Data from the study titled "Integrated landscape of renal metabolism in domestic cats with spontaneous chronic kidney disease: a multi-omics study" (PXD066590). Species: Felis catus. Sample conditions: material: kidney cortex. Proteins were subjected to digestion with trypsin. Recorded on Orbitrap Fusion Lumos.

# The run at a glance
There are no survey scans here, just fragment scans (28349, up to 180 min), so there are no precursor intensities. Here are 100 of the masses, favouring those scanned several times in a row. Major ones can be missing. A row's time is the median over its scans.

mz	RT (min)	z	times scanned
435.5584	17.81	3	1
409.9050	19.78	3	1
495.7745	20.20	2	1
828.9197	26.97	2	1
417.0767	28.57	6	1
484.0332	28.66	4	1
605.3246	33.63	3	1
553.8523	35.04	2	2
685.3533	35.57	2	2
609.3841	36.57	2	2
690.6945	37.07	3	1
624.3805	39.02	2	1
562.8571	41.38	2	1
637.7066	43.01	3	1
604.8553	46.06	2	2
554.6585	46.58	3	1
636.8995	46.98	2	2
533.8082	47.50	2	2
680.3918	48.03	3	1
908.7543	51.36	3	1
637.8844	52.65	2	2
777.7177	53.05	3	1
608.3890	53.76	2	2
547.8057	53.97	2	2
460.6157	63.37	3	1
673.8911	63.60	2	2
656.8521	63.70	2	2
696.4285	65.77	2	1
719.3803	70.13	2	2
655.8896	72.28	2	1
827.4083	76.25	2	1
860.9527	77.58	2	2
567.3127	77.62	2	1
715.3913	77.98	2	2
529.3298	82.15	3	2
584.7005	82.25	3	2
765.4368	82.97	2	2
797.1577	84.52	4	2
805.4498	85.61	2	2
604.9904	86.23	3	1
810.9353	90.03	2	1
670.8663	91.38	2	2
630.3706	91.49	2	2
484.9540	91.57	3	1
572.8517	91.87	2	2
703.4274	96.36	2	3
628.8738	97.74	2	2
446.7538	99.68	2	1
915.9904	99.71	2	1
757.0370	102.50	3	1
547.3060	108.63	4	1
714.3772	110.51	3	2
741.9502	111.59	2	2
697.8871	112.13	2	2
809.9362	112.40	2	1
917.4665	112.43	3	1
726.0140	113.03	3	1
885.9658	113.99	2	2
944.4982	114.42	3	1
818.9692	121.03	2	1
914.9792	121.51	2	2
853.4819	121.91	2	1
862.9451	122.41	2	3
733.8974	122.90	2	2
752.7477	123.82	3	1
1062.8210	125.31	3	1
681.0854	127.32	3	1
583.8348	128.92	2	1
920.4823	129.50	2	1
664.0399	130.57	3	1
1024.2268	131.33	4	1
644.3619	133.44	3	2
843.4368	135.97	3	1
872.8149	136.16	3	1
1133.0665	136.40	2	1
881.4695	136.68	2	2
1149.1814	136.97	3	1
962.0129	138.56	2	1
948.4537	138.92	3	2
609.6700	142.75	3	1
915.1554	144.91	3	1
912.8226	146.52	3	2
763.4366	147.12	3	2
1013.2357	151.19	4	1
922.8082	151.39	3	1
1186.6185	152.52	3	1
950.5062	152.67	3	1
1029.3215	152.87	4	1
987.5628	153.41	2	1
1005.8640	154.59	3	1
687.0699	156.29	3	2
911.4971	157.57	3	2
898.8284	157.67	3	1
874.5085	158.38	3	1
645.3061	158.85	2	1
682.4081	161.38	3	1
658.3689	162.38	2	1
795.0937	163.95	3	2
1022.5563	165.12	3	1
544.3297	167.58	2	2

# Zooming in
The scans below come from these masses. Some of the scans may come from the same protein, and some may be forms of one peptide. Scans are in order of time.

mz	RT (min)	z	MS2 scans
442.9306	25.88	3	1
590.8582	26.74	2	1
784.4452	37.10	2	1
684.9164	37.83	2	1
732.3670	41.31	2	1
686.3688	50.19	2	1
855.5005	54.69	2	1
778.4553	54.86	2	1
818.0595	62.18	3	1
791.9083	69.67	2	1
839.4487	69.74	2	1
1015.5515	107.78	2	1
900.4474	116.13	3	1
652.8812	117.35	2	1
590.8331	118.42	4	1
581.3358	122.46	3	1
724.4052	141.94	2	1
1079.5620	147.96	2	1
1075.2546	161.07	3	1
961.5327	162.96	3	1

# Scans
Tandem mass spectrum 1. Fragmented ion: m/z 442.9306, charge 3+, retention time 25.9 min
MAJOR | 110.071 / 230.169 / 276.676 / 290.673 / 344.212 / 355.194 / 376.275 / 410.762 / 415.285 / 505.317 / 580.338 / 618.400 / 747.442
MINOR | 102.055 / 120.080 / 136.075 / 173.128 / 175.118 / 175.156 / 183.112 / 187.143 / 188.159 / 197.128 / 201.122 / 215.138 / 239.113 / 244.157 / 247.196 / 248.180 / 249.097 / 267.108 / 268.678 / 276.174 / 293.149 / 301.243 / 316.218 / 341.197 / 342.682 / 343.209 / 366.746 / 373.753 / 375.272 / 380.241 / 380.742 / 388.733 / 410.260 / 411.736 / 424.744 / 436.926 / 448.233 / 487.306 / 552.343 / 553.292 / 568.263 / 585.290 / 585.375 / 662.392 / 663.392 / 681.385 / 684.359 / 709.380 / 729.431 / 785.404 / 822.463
Labelled peaks:
m/z 102.055: Imm-E
m/z 110.071: Imm-H
m/z 230.169: whole tag
m/z 239.113: HE-28 internal
m/z 244.157: y2-18^2+
m/z 249.097: HE-18 internal
m/z 267.108: HE internal
m/z 290.673: b3^2+
m/z 316.218: a1
m/z 344.212: b1
m/z 355.194: b4^2+
m/z 376.275: y1
m/z 411.736: b5^2+
m/z 415.285: a2
m/z 436.926: p-18^3+
m/z 487.306: y2-18
m/z 505.317: y2
m/z 552.343: a3
m/z 580.338: b3
m/z 618.400: y3
m/z 681.385: a4
m/z 709.380: b4
m/z 729.431: y4-18
m/z 747.442: y4
m/z 822.463: b5
Best hit: [TMT6plex]-NVHELEK[TMT6plex] (99%)

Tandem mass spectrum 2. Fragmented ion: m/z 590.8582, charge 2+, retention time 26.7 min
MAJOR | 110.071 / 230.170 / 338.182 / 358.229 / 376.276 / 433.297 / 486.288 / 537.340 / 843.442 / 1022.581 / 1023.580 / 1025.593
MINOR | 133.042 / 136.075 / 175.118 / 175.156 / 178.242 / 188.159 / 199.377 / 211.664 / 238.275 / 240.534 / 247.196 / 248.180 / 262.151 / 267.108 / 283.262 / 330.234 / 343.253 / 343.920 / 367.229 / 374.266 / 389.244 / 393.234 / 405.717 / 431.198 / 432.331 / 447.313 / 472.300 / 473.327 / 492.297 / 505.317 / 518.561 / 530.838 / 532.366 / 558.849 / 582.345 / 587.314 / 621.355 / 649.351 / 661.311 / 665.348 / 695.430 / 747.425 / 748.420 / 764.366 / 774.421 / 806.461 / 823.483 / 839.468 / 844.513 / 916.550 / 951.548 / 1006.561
Labelled peaks: none
Best hit: not identified

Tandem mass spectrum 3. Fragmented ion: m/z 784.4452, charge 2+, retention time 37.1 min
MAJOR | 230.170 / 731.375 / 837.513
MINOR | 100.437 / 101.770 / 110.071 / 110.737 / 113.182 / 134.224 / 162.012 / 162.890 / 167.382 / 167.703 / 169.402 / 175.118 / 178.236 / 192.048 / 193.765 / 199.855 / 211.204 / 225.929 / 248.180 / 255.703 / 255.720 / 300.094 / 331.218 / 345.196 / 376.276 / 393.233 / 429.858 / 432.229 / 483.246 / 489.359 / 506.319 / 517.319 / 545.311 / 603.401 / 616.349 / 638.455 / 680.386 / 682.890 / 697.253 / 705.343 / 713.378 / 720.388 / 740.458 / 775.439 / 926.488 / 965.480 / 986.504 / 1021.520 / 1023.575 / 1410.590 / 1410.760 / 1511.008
Labelled peaks:
m/z 110.071: Imm-H
m/z 230.170: whole tag
m/z 345.196: b1
m/z 376.276: y1
m/z 432.229: b2
m/z 483.246: b7^2+
m/z 489.359: y2
m/z 517.319: a3
m/z 545.311: b3
m/z 603.401: y3
m/z 616.349: b4
m/z 731.375: b5
m/z 740.458: y4
m/z 775.439: p-18^2+
m/z 837.513: y5
m/z 965.480: b7
m/z 1023.575: y7
Best hit: [TMT6plex]-DSIADPHNLK[TMT6plex] (99%)

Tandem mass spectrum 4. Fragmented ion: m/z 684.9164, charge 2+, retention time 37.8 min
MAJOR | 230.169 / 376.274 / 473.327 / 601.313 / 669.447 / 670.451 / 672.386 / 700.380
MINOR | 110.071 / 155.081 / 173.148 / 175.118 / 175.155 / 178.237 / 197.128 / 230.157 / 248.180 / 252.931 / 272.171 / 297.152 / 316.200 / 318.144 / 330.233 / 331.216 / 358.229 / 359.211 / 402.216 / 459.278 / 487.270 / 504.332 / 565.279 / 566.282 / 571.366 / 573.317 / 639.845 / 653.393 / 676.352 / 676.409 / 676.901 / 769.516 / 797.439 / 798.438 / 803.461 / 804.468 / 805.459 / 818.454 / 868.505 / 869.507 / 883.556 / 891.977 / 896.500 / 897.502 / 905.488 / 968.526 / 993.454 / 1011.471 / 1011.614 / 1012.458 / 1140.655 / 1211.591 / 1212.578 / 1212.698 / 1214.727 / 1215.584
Labelled peaks:
m/z 230.169: whole tag
m/z 331.216: a1
m/z 359.211: b1
m/z 376.274: y1
m/z 459.278: a2
m/z 473.327: y2
m/z 487.270: b2
m/z 573.317: a3
m/z 601.313: b3
m/z 669.447: y4
m/z 672.386: a4
m/z 700.380: b4
m/z 797.439: b5
m/z 868.505: a6
m/z 869.507: a6 M+1
m/z 896.500: b6
Best hit: [TMT6plex]-EQNVPVPK[TMT6plex] (99%)

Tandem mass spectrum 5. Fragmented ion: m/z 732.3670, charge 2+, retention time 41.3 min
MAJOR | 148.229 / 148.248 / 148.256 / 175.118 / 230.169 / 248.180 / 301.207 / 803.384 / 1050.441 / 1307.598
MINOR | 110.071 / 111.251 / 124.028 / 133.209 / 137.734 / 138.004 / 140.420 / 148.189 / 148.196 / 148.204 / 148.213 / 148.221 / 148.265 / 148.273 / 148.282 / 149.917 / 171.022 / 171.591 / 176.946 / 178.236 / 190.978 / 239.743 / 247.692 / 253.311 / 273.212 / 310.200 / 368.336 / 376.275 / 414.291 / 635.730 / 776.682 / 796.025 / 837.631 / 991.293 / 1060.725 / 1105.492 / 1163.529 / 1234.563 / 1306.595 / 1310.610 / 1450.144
Labelled peaks:
m/z 175.118: y1
m/z 230.169: whole tag
m/z 273.212: a1
m/z 301.207: b1
m/z 414.291: b2
m/z 803.384: b6
m/z 1050.441: y10
m/z 1105.492: b9
m/z 1163.529: y11
Best hit: [TMT6plex]-ALC[Carbamidomethyl]GGDC[Carbamidomethyl]AAALR (90%)

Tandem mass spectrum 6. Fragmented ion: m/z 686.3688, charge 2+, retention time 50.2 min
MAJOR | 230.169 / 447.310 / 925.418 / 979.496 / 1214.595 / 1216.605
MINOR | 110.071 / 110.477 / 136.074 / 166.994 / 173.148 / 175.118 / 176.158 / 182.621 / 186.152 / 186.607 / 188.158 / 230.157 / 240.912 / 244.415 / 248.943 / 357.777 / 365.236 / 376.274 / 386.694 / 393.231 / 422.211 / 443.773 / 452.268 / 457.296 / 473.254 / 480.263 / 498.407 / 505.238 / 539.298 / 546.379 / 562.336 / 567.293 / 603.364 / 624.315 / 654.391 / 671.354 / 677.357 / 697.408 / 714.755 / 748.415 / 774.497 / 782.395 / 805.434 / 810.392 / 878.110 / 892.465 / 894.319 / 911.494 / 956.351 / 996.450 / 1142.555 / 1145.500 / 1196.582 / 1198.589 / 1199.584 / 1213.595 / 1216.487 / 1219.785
Labelled peaks:
m/z 136.074: Imm-Y
m/z 230.169: whole tag
m/z 365.236: a1
m/z 376.274: y1
m/z 393.231: b1
m/z 447.310: y2
m/z 452.268: a2
m/z 480.263: b2
m/z 539.298: a3
m/z 562.336: y3
m/z 567.293: b3
m/z 624.315: b4
m/z 677.357: p-18^2+
m/z 748.415: y4
m/z 782.395: a5
m/z 805.434: y5
m/z 810.392: b5
m/z 892.465: y6
m/z 925.418: b6
m/z 979.496: y7
m/z 996.450: b7
Best hit: [TMT6plex]-YSSGWDAK[TMT6plex] (99%)

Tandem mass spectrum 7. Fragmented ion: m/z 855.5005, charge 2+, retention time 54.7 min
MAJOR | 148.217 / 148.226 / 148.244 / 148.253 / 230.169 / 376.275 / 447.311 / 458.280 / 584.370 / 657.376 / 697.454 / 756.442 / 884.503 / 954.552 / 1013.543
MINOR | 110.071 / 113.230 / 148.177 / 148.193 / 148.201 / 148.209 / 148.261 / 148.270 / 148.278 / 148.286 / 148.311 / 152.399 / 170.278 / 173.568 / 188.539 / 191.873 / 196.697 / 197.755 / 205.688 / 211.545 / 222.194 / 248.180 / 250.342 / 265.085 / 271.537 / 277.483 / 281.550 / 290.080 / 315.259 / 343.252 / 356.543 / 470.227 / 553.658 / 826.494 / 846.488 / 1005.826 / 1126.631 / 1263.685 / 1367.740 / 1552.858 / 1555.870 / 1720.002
Labelled peaks:
m/z 110.071: Imm-H
m/z 230.169: whole tag
m/z 315.259: a1
m/z 343.252: b1
m/z 376.275: y1
m/z 447.311: y2
m/z 458.280: b2
m/z 584.370: y3
m/z 657.376: b4
m/z 697.454: y4
m/z 756.442: b5
m/z 826.494: y5
m/z 846.488: p-18^2+
m/z 884.503: b6
m/z 954.552: y6
m/z 1013.543: b7
m/z 1126.631: b8
m/z 1263.685: b9
m/z 1367.740: y10
Best hit: [TMT6plex]-LDAQVQELHAK[TMT6plex] (99%)

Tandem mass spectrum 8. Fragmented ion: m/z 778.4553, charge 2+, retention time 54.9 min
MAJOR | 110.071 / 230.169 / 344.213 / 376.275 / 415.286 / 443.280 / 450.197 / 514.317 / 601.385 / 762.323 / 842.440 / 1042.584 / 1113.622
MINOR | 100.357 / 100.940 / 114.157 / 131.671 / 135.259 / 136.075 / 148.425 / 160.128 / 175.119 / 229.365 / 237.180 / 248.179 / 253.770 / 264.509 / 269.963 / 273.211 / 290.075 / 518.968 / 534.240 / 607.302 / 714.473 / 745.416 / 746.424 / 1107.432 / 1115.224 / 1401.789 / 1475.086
Labelled peaks:
m/z 230.169: whole tag
m/z 344.213: b1
m/z 376.275: y1
m/z 415.286: a2
m/z 443.280: b2
m/z 514.317: b3
m/z 601.385: y3
m/z 714.473: y4
m/z 842.440: b6
m/z 1042.584: y7
m/z 1113.622: y8
Best hit: [TMT6plex]-NVAPAC[Carbamidomethyl]LPQK[TMT6plex] (99%)

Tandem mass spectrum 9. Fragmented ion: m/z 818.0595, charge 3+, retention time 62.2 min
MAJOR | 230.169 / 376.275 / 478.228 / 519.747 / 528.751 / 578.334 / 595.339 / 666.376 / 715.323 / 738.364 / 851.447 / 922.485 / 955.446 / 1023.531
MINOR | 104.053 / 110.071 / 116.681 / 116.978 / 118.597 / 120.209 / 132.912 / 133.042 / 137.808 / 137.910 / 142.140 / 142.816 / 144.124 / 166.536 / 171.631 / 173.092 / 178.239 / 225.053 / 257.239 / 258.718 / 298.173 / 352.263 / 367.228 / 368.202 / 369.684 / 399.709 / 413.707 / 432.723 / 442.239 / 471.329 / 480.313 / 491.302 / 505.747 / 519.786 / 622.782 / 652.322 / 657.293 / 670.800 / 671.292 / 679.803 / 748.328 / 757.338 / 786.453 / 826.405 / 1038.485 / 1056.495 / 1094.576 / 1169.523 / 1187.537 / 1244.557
Labelled peaks:
m/z 104.053: Imm-M
m/z 110.071: Imm-H
m/z 133.042: Imm-C(cam)
m/z 173.092: AT internal
m/z 230.169: whole tag
m/z 298.173: b3^2+
m/z 367.228: b1
m/z 369.684: y4^2+
m/z 376.275: y1
m/z 413.707: b5^2+
m/z 478.228: b6^2+
m/z 480.313: b2
m/z 491.302: y2
m/z 519.747: b7-18^2+
m/z 528.751: b7^2+
m/z 578.334: y3
m/z 595.339: b3
m/z 622.782: b9^2+
m/z 666.376: b4
m/z 670.800: b10-18^2+
m/z 671.292: b10-17^2+
m/z 679.803: b10^2+
m/z 715.323: b11^2+
m/z 738.364: y4
m/z 757.338: b12-17^2+
m/z 826.405: b5
m/z 851.447: y5
m/z 922.485: y6
m/z 955.446: b6
m/z 1023.531: y7
m/z 1038.485: b7-18
m/z 1056.495: b7
m/z 1094.576: y8
m/z 1169.523: b8-18
m/z 1187.537: b8
m/z 1244.557: b9
Best hit: [TMT6plex]-HLDAC[Carbamidomethyl]ETMGNATAIC[Carbamidomethyl]SDK[TMT6plex] (99%)

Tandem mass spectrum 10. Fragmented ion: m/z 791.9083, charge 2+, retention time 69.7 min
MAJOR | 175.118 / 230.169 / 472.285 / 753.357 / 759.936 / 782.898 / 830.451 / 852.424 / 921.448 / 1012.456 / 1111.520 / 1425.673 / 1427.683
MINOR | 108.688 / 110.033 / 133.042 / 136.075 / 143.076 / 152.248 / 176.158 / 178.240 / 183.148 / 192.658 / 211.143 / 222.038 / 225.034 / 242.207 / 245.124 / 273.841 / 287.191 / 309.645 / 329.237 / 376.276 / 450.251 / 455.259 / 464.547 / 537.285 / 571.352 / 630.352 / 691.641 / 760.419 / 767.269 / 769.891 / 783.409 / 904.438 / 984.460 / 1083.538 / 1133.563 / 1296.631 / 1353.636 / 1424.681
Labelled peaks:
m/z 133.042: Imm-C(cam)
m/z 136.075: Imm-Y
m/z 175.118: y1
m/z 183.148: PI-28 internal
m/z 211.143: PI internal
m/z 230.169: whole tag
m/z 245.124: y2-17
m/z 287.191: b1
m/z 450.251: b2
m/z 455.259: y4-17
m/z 472.285: y4
m/z 537.285: b3
m/z 571.352: y5
m/z 753.357: b5
m/z 782.898: p-18^2+
m/z 830.451: y7
m/z 852.424: b6
m/z 984.460: a7
m/z 1012.456: b7
m/z 1111.520: b8
m/z 1133.563: y10
Best hit: [TMT6plex]-GYSTDVC[Carbamidomethyl]VPISR (99%)

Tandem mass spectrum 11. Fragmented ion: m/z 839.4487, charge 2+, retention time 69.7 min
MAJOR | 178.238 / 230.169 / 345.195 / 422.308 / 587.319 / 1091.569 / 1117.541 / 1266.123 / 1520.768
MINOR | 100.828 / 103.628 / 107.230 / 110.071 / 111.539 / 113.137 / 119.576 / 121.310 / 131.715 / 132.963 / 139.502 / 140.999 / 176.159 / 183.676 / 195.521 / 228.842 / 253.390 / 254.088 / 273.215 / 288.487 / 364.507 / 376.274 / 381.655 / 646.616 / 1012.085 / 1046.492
Labelled peaks:
m/z 230.169: whole tag
m/z 345.195: b1
m/z 376.274: y1
m/z 587.319: b3
m/z 1046.492: b7
m/z 1091.569: y8
m/z 1117.541: b8
Best hit: [TMT6plex]-DLEAQMEAANK[TMT6plex] (99%)

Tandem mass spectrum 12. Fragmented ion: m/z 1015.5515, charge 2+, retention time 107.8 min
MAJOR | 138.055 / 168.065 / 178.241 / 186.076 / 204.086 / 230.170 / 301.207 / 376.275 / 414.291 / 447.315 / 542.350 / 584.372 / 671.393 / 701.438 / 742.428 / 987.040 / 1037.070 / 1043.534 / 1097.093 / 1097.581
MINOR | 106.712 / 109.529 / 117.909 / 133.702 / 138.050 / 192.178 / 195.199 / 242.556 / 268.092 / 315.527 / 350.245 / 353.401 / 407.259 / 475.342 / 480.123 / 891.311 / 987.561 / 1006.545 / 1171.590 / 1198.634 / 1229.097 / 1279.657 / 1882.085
Labelled peaks:
m/z 230.170: whole tag
m/z 301.207: b1
m/z 376.275: y1
m/z 414.291: b2
m/z 475.342: y2
m/z 542.350: b3
m/z 671.393: b4
m/z 701.438: y4
m/z 742.428: b5
m/z 987.561: y7
m/z 1006.545: p-18^2+
m/z 1043.534: b7
m/z 1171.590: b8
Best hit: [TMT6plex]-AIQEAWDQASPEVK[TMT6plex] (99%)

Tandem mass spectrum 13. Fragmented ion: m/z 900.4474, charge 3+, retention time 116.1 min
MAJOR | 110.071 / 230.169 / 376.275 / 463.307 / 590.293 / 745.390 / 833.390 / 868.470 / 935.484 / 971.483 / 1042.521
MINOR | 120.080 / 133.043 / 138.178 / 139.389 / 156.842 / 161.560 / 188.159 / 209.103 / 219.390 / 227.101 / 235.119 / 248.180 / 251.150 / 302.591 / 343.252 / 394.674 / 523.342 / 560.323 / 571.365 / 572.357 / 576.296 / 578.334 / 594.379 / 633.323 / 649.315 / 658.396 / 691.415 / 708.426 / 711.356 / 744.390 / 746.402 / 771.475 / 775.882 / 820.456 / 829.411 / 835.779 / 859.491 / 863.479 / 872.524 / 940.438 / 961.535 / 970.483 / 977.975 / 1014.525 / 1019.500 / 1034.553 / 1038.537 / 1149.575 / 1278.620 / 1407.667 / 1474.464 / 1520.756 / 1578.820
Labelled peaks:
m/z 110.071: Imm-H
m/z 209.103: AH internal
m/z 227.101: PE internal
m/z 230.169: whole tag
m/z 251.150: HL internal
m/z 376.275: y1
m/z 463.307: y2
m/z 560.323: y3-18
m/z 578.334: y3
m/z 590.293: b8^2+
m/z 691.415: y4
m/z 711.356: b10^2+
m/z 745.390: b4
m/z 775.882: b11^2+
m/z 820.456: y5
m/z 829.411: y12^2+
m/z 833.390: b12^2+
m/z 935.484: y6
m/z 940.438: b14^2+
m/z 971.483: b6
m/z 977.975: y15^2+
m/z 1014.525: a7
m/z 1034.553: y7
m/z 1042.521: b7
m/z 1149.575: y8
m/z 1278.620: y9
m/z 1407.667: y10
m/z 1520.756: y11
Best hit: [Acetyl]-TEK[TMT6plex]DPEAHLEEDVDELDSK[TMT6plex] (99%)

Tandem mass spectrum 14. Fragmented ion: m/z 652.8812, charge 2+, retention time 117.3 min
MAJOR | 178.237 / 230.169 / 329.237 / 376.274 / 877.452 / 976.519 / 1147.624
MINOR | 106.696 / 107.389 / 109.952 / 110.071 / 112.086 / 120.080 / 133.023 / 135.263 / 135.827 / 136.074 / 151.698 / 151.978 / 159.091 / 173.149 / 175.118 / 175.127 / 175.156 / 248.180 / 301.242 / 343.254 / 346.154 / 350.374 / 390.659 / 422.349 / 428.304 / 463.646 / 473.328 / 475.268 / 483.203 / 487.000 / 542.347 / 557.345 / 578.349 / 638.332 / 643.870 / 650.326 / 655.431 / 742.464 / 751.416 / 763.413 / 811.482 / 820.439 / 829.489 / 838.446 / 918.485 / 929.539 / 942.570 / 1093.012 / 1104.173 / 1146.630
Labelled peaks:
m/z 112.086: Imm-R-17
m/z 175.118: y1
m/z 230.169: whole tag
m/z 301.242: a1
m/z 329.237: b1
m/z 346.154: y3-17
m/z 428.304: b2
m/z 542.347: b3
m/z 643.870: p-18^2+
m/z 650.326: y6
m/z 655.431: b4
m/z 742.464: b5
m/z 763.413: y7
m/z 811.482: b6-18
m/z 829.489: b6
m/z 877.452: y8
m/z 942.570: b7
m/z 976.519: y9
Best hit: [TMT6plex]-VVNISSIMGR (99%)

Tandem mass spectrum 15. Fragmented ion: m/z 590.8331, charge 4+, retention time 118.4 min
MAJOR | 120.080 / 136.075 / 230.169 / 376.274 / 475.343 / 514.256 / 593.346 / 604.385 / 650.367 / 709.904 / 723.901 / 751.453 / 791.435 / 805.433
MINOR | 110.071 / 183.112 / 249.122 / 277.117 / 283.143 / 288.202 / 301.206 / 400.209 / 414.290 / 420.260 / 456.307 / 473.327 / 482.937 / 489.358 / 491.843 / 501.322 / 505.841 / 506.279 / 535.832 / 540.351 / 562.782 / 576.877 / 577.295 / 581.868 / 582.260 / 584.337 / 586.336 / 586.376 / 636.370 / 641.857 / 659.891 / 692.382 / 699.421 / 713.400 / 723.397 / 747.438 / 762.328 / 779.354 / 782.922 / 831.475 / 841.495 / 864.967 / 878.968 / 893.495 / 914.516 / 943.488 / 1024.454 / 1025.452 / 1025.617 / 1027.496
Labelled peaks:
m/z 120.080: Imm-F
m/z 136.075: Imm-Y
m/z 230.169: whole tag
m/z 249.122: FE-28 internal
m/z 277.117: FE internal
m/z 301.206: b1
m/z 376.274: y1
m/z 414.290: b2
m/z 473.327: a3
m/z 475.343: y2
m/z 501.322: b3
m/z 535.832: b6^2+
m/z 584.337: b7-18^2+
m/z 586.376: y3-18
m/z 593.346: b7^2+
m/z 604.385: y3
m/z 641.857: b8-17^2+
m/z 650.367: b8^2+
m/z 713.400: b5
m/z 723.901: b9^2+
m/z 751.453: y4
m/z 805.433: b10^2+
m/z 878.968: b11^2+
m/z 914.516: y5
m/z 943.488: b12^2+
Best hit: [TMT6plex]-AISPDK[TMT6plex]DNFYFEVK[TMT6plex] (99%)

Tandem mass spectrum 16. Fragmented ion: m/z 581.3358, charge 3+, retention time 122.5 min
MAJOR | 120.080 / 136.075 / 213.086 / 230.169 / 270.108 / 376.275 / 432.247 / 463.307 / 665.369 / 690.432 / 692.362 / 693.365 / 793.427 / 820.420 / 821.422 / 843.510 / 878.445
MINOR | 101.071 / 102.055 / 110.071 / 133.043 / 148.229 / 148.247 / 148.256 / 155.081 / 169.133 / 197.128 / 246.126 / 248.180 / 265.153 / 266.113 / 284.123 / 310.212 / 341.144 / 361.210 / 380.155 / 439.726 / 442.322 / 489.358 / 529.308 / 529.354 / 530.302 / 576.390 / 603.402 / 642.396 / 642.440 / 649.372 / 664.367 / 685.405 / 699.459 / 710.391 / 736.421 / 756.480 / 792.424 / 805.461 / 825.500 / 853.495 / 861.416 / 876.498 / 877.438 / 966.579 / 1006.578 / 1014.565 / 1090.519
Labelled peaks:
m/z 133.043: Imm-C(cam)
m/z 136.075: Imm-Y
m/z 230.169: whole tag
m/z 376.275: y1
m/z 463.307: y2
m/z 529.354: b3
m/z 576.390: y3
m/z 642.440: b4
m/z 699.459: b5
m/z 736.421: y4
m/z 756.480: b6
m/z 825.500: b7-18
m/z 843.510: b7
m/z 1006.578: b8
Best hit: [TMT6plex]-VSLLGGSYC[Carbamidomethyl]ISK[TMT6plex] (99%)

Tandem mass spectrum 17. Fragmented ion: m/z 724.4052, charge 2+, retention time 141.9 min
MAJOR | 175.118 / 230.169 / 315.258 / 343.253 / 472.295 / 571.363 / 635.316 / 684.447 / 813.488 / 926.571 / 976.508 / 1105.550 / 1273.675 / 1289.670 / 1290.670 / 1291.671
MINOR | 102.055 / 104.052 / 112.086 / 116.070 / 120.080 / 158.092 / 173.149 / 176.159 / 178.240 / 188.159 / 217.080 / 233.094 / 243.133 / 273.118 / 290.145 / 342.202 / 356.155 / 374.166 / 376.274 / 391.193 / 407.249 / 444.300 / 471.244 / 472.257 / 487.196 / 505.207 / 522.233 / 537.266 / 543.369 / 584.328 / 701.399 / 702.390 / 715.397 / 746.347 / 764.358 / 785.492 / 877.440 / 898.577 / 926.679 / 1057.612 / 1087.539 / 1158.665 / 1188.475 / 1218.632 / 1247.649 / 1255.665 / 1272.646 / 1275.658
Labelled peaks:
m/z 102.055: Imm-E
m/z 104.052: Imm-M
m/z 112.086: Imm-R-17
m/z 158.092: y1-17
m/z 175.118: y1
m/z 217.080: TD internal
m/z 230.169: whole tag
m/z 233.094: MT internal
m/z 243.133: IE internal
m/z 273.118: y2-17
m/z 290.145: y2
m/z 315.258: a1
m/z 342.202: EVI internal
m/z 343.253: b1
m/z 374.166: y3-17
m/z 391.193: y3
m/z 444.300: a2
m/z 471.244: EVIE internal
m/z 472.295: b2
m/z 505.207: y4-17
m/z 522.233: y4
m/z 543.369: a3
m/z 571.363: b3
m/z 635.316: y5
m/z 684.447: b4
m/z 715.397: p-18^2+
m/z 746.347: y6-18
m/z 764.358: y6
m/z 785.492: a5
m/z 813.488: b5
m/z 877.440: y7
m/z 898.577: a6
m/z 926.571: b6
m/z 976.508: y8
m/z 1057.612: b7
m/z 1087.539: y9-18
m/z 1105.550: y9
m/z 1158.665: b8
m/z 1255.665: b9-18
m/z 1273.675: b9
Best hit: [TMT6plex]-IEVIEIMTDR (99%)

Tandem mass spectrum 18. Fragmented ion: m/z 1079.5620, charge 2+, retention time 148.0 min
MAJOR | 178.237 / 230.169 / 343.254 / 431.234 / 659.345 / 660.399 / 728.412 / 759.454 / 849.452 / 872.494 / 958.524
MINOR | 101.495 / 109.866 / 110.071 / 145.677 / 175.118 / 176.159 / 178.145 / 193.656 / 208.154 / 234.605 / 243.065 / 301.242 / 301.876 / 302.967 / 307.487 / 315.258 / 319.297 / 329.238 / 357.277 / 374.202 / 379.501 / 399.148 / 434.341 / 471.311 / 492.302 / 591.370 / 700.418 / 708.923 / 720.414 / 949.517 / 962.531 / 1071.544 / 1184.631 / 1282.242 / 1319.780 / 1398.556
Labelled peaks:
m/z 175.118: y1
m/z 230.169: whole tag
m/z 315.258: a1
m/z 343.254: b1
m/z 431.234: y3
m/z 471.311: b2
m/z 659.345: y5
m/z 700.418: a4
m/z 728.412: b4
m/z 1071.544: b7
m/z 1184.631: b8
Best hit: [TMT6plex]-LQQELDDLTVDLDQQR (99%)

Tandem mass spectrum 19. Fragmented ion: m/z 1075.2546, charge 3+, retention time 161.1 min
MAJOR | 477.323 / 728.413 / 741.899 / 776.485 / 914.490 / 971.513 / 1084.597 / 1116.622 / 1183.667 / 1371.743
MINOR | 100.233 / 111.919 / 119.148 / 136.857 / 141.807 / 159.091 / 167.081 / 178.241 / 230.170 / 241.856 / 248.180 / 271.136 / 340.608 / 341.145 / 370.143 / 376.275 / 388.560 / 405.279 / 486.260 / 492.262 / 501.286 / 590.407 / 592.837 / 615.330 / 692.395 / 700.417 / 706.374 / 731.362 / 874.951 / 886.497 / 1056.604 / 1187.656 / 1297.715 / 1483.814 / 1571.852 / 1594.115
Labelled peaks:
m/z 159.091: Imm-W
m/z 230.170: whole tag
m/z 341.145: PNE internal
m/z 376.275: y1
m/z 477.323: y2
m/z 501.286: b3
m/z 590.407: y3
m/z 615.330: b5
m/z 700.417: a6
m/z 728.413: b6
m/z 776.485: y4
m/z 886.497: a7
m/z 914.490: b7
m/z 971.513: b8
m/z 1056.604: a9
m/z 1084.597: b9
m/z 1116.622: y7
m/z 1183.667: b10
m/z 1187.656: y8
m/z 1297.715: b11
m/z 1371.743: y10
m/z 1571.852: y12
Best hit: [TMT6plex]-VGDGGLWGLVNNAGISIPSAPNEWLTK[TMT6plex] (99%)

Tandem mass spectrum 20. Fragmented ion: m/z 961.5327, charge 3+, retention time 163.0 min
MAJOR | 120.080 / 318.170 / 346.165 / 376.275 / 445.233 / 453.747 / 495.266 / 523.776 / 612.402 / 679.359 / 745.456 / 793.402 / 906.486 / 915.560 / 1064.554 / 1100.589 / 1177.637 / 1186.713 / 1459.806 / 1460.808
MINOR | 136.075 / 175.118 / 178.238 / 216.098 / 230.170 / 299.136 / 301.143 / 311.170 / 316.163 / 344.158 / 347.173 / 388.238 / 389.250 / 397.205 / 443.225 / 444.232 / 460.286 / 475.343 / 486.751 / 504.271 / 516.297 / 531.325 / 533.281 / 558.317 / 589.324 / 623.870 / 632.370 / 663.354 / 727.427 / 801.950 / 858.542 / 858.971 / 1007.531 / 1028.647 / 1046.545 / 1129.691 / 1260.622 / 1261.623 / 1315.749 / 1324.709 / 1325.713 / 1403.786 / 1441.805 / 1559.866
Labelled peaks:
m/z 120.080: Imm-F
m/z 136.075: Imm-Y
m/z 175.118: y1
m/z 230.170: whole tag
m/z 388.238: b2
m/z 389.250: y3
m/z 460.286: y4
m/z 516.297: b4
m/z 531.325: y5
m/z 632.370: y6
m/z 679.359: b5
m/z 745.456: y7
m/z 793.402: b6
m/z 858.542: y8
m/z 906.486: b7
m/z 915.560: y9
m/z 1007.531: b8
m/z 1028.647: y10
m/z 1046.545: b9-18
m/z 1064.554: b9
m/z 1129.691: y11
m/z 1177.637: b10
m/z 1186.713: y12
m/z 1315.749: y13
m/z 1324.709: b11
m/z 1325.713: b11 M+1
m/z 1441.805: y15-18
m/z 1459.806: y15
m/z 1460.808: y15 M+1
Best hit: [TMT6plex]-SAAGYNLTGLFVGSEGTLGLITAATLR (99%)

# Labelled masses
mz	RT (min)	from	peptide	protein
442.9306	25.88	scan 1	[TMT6plex]-NVHELEK[TMT6plex]	MYH10
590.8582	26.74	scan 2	unlabelled	-
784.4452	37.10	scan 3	[TMT6plex]-DSIADPHNLK[TMT6plex]	FAHD2A
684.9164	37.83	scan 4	[TMT6plex]-EQNVPVPK[TMT6plex]	FAHD2A
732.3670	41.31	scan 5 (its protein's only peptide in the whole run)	[TMT6plex]-ALC[Carbamidomethyl]GGDC[Carbamidomethyl]AAALR	IFRD2 (rests on one peptide)
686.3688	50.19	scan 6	[TMT6plex]-YSSGWDAK[TMT6plex]	RDH16
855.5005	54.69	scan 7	[TMT6plex]-LDAQVQELHAK[TMT6plex]	MYH10
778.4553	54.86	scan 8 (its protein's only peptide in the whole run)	[TMT6plex]-NVAPAC[Carbamidomethyl]LPQK[TMT6plex]	F10 (rests on one peptide)
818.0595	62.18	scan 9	[TMT6plex]-HLDAC[Carbamidomethyl]ETMGNATAIC[Carbamidomethyl]SDK[TMT6plex]	ATP2B3
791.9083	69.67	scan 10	[TMT6plex]-GYSTDVC[Carbamidomethyl]VPISR	LDHD
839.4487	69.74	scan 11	[TMT6plex]-DLEAQMEAANK[TMT6plex]	MYH10
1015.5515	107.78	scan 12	[TMT6plex]-AIQEAWDQASPEVK[TMT6plex]	RDH16
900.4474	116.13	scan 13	[Acetyl]-TEK[TMT6plex]DPEAHLEEDVDELDSK[TMT6plex]	ARHGDIB
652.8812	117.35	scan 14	[TMT6plex]-VVNISSIMGR	RDH16
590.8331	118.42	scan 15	[TMT6plex]-AISPDK[TMT6plex]DNFYFEVK[TMT6plex]	NNT
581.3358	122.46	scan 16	[TMT6plex]-VSLLGGSYC[Carbamidomethyl]ISK[TMT6plex]	RDH16
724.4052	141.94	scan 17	[TMT6plex]-IEVIEIMTDR	HNRNPA1
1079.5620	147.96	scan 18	[TMT6plex]-LQQELDDLTVDLDQQR	MYH10
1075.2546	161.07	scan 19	[TMT6plex]-VGDGGLWGLVNNAGISIPSAPNEWLTK[TMT6plex]	RDH16
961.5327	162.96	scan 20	[TMT6plex]-SAAGYNLTGLFVGSEGTLGLITAATLR	LDHD

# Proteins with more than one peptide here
- Scans 1, 7, 11 and 18: 4 peptides of Myosin heavy chain 10 (MYH10, A0ABI7Z1Y0). These scans cover residues 1278-1288, 1446-1461, 1547-1553 and 1649-1659 of its 2026 residues.
- Scans 3 and 4: 2 peptides of Fumarylacetoacetase-like C-terminal domain-containing protein (FAHD2A, A0ABI7Y0I2). These scans cover residues 125-132 and 229-238 of its 318 residues.
- Scans 6, 12, 14, 16 and 19: 5 peptides of Retinol dehydrogenase 16 (RDH16, A0ABI7Y505). These scans cover residues 175-201, 233-254, 296-309 and 355-362 of its 391 residues.
- Scans 10 and 20: 2 peptides of D-lactate dehydrogenase (cytochrome) (LDHD, A0ABI7W2A6). These scans cover residues 236-262 and 387-398 of its 508 residues.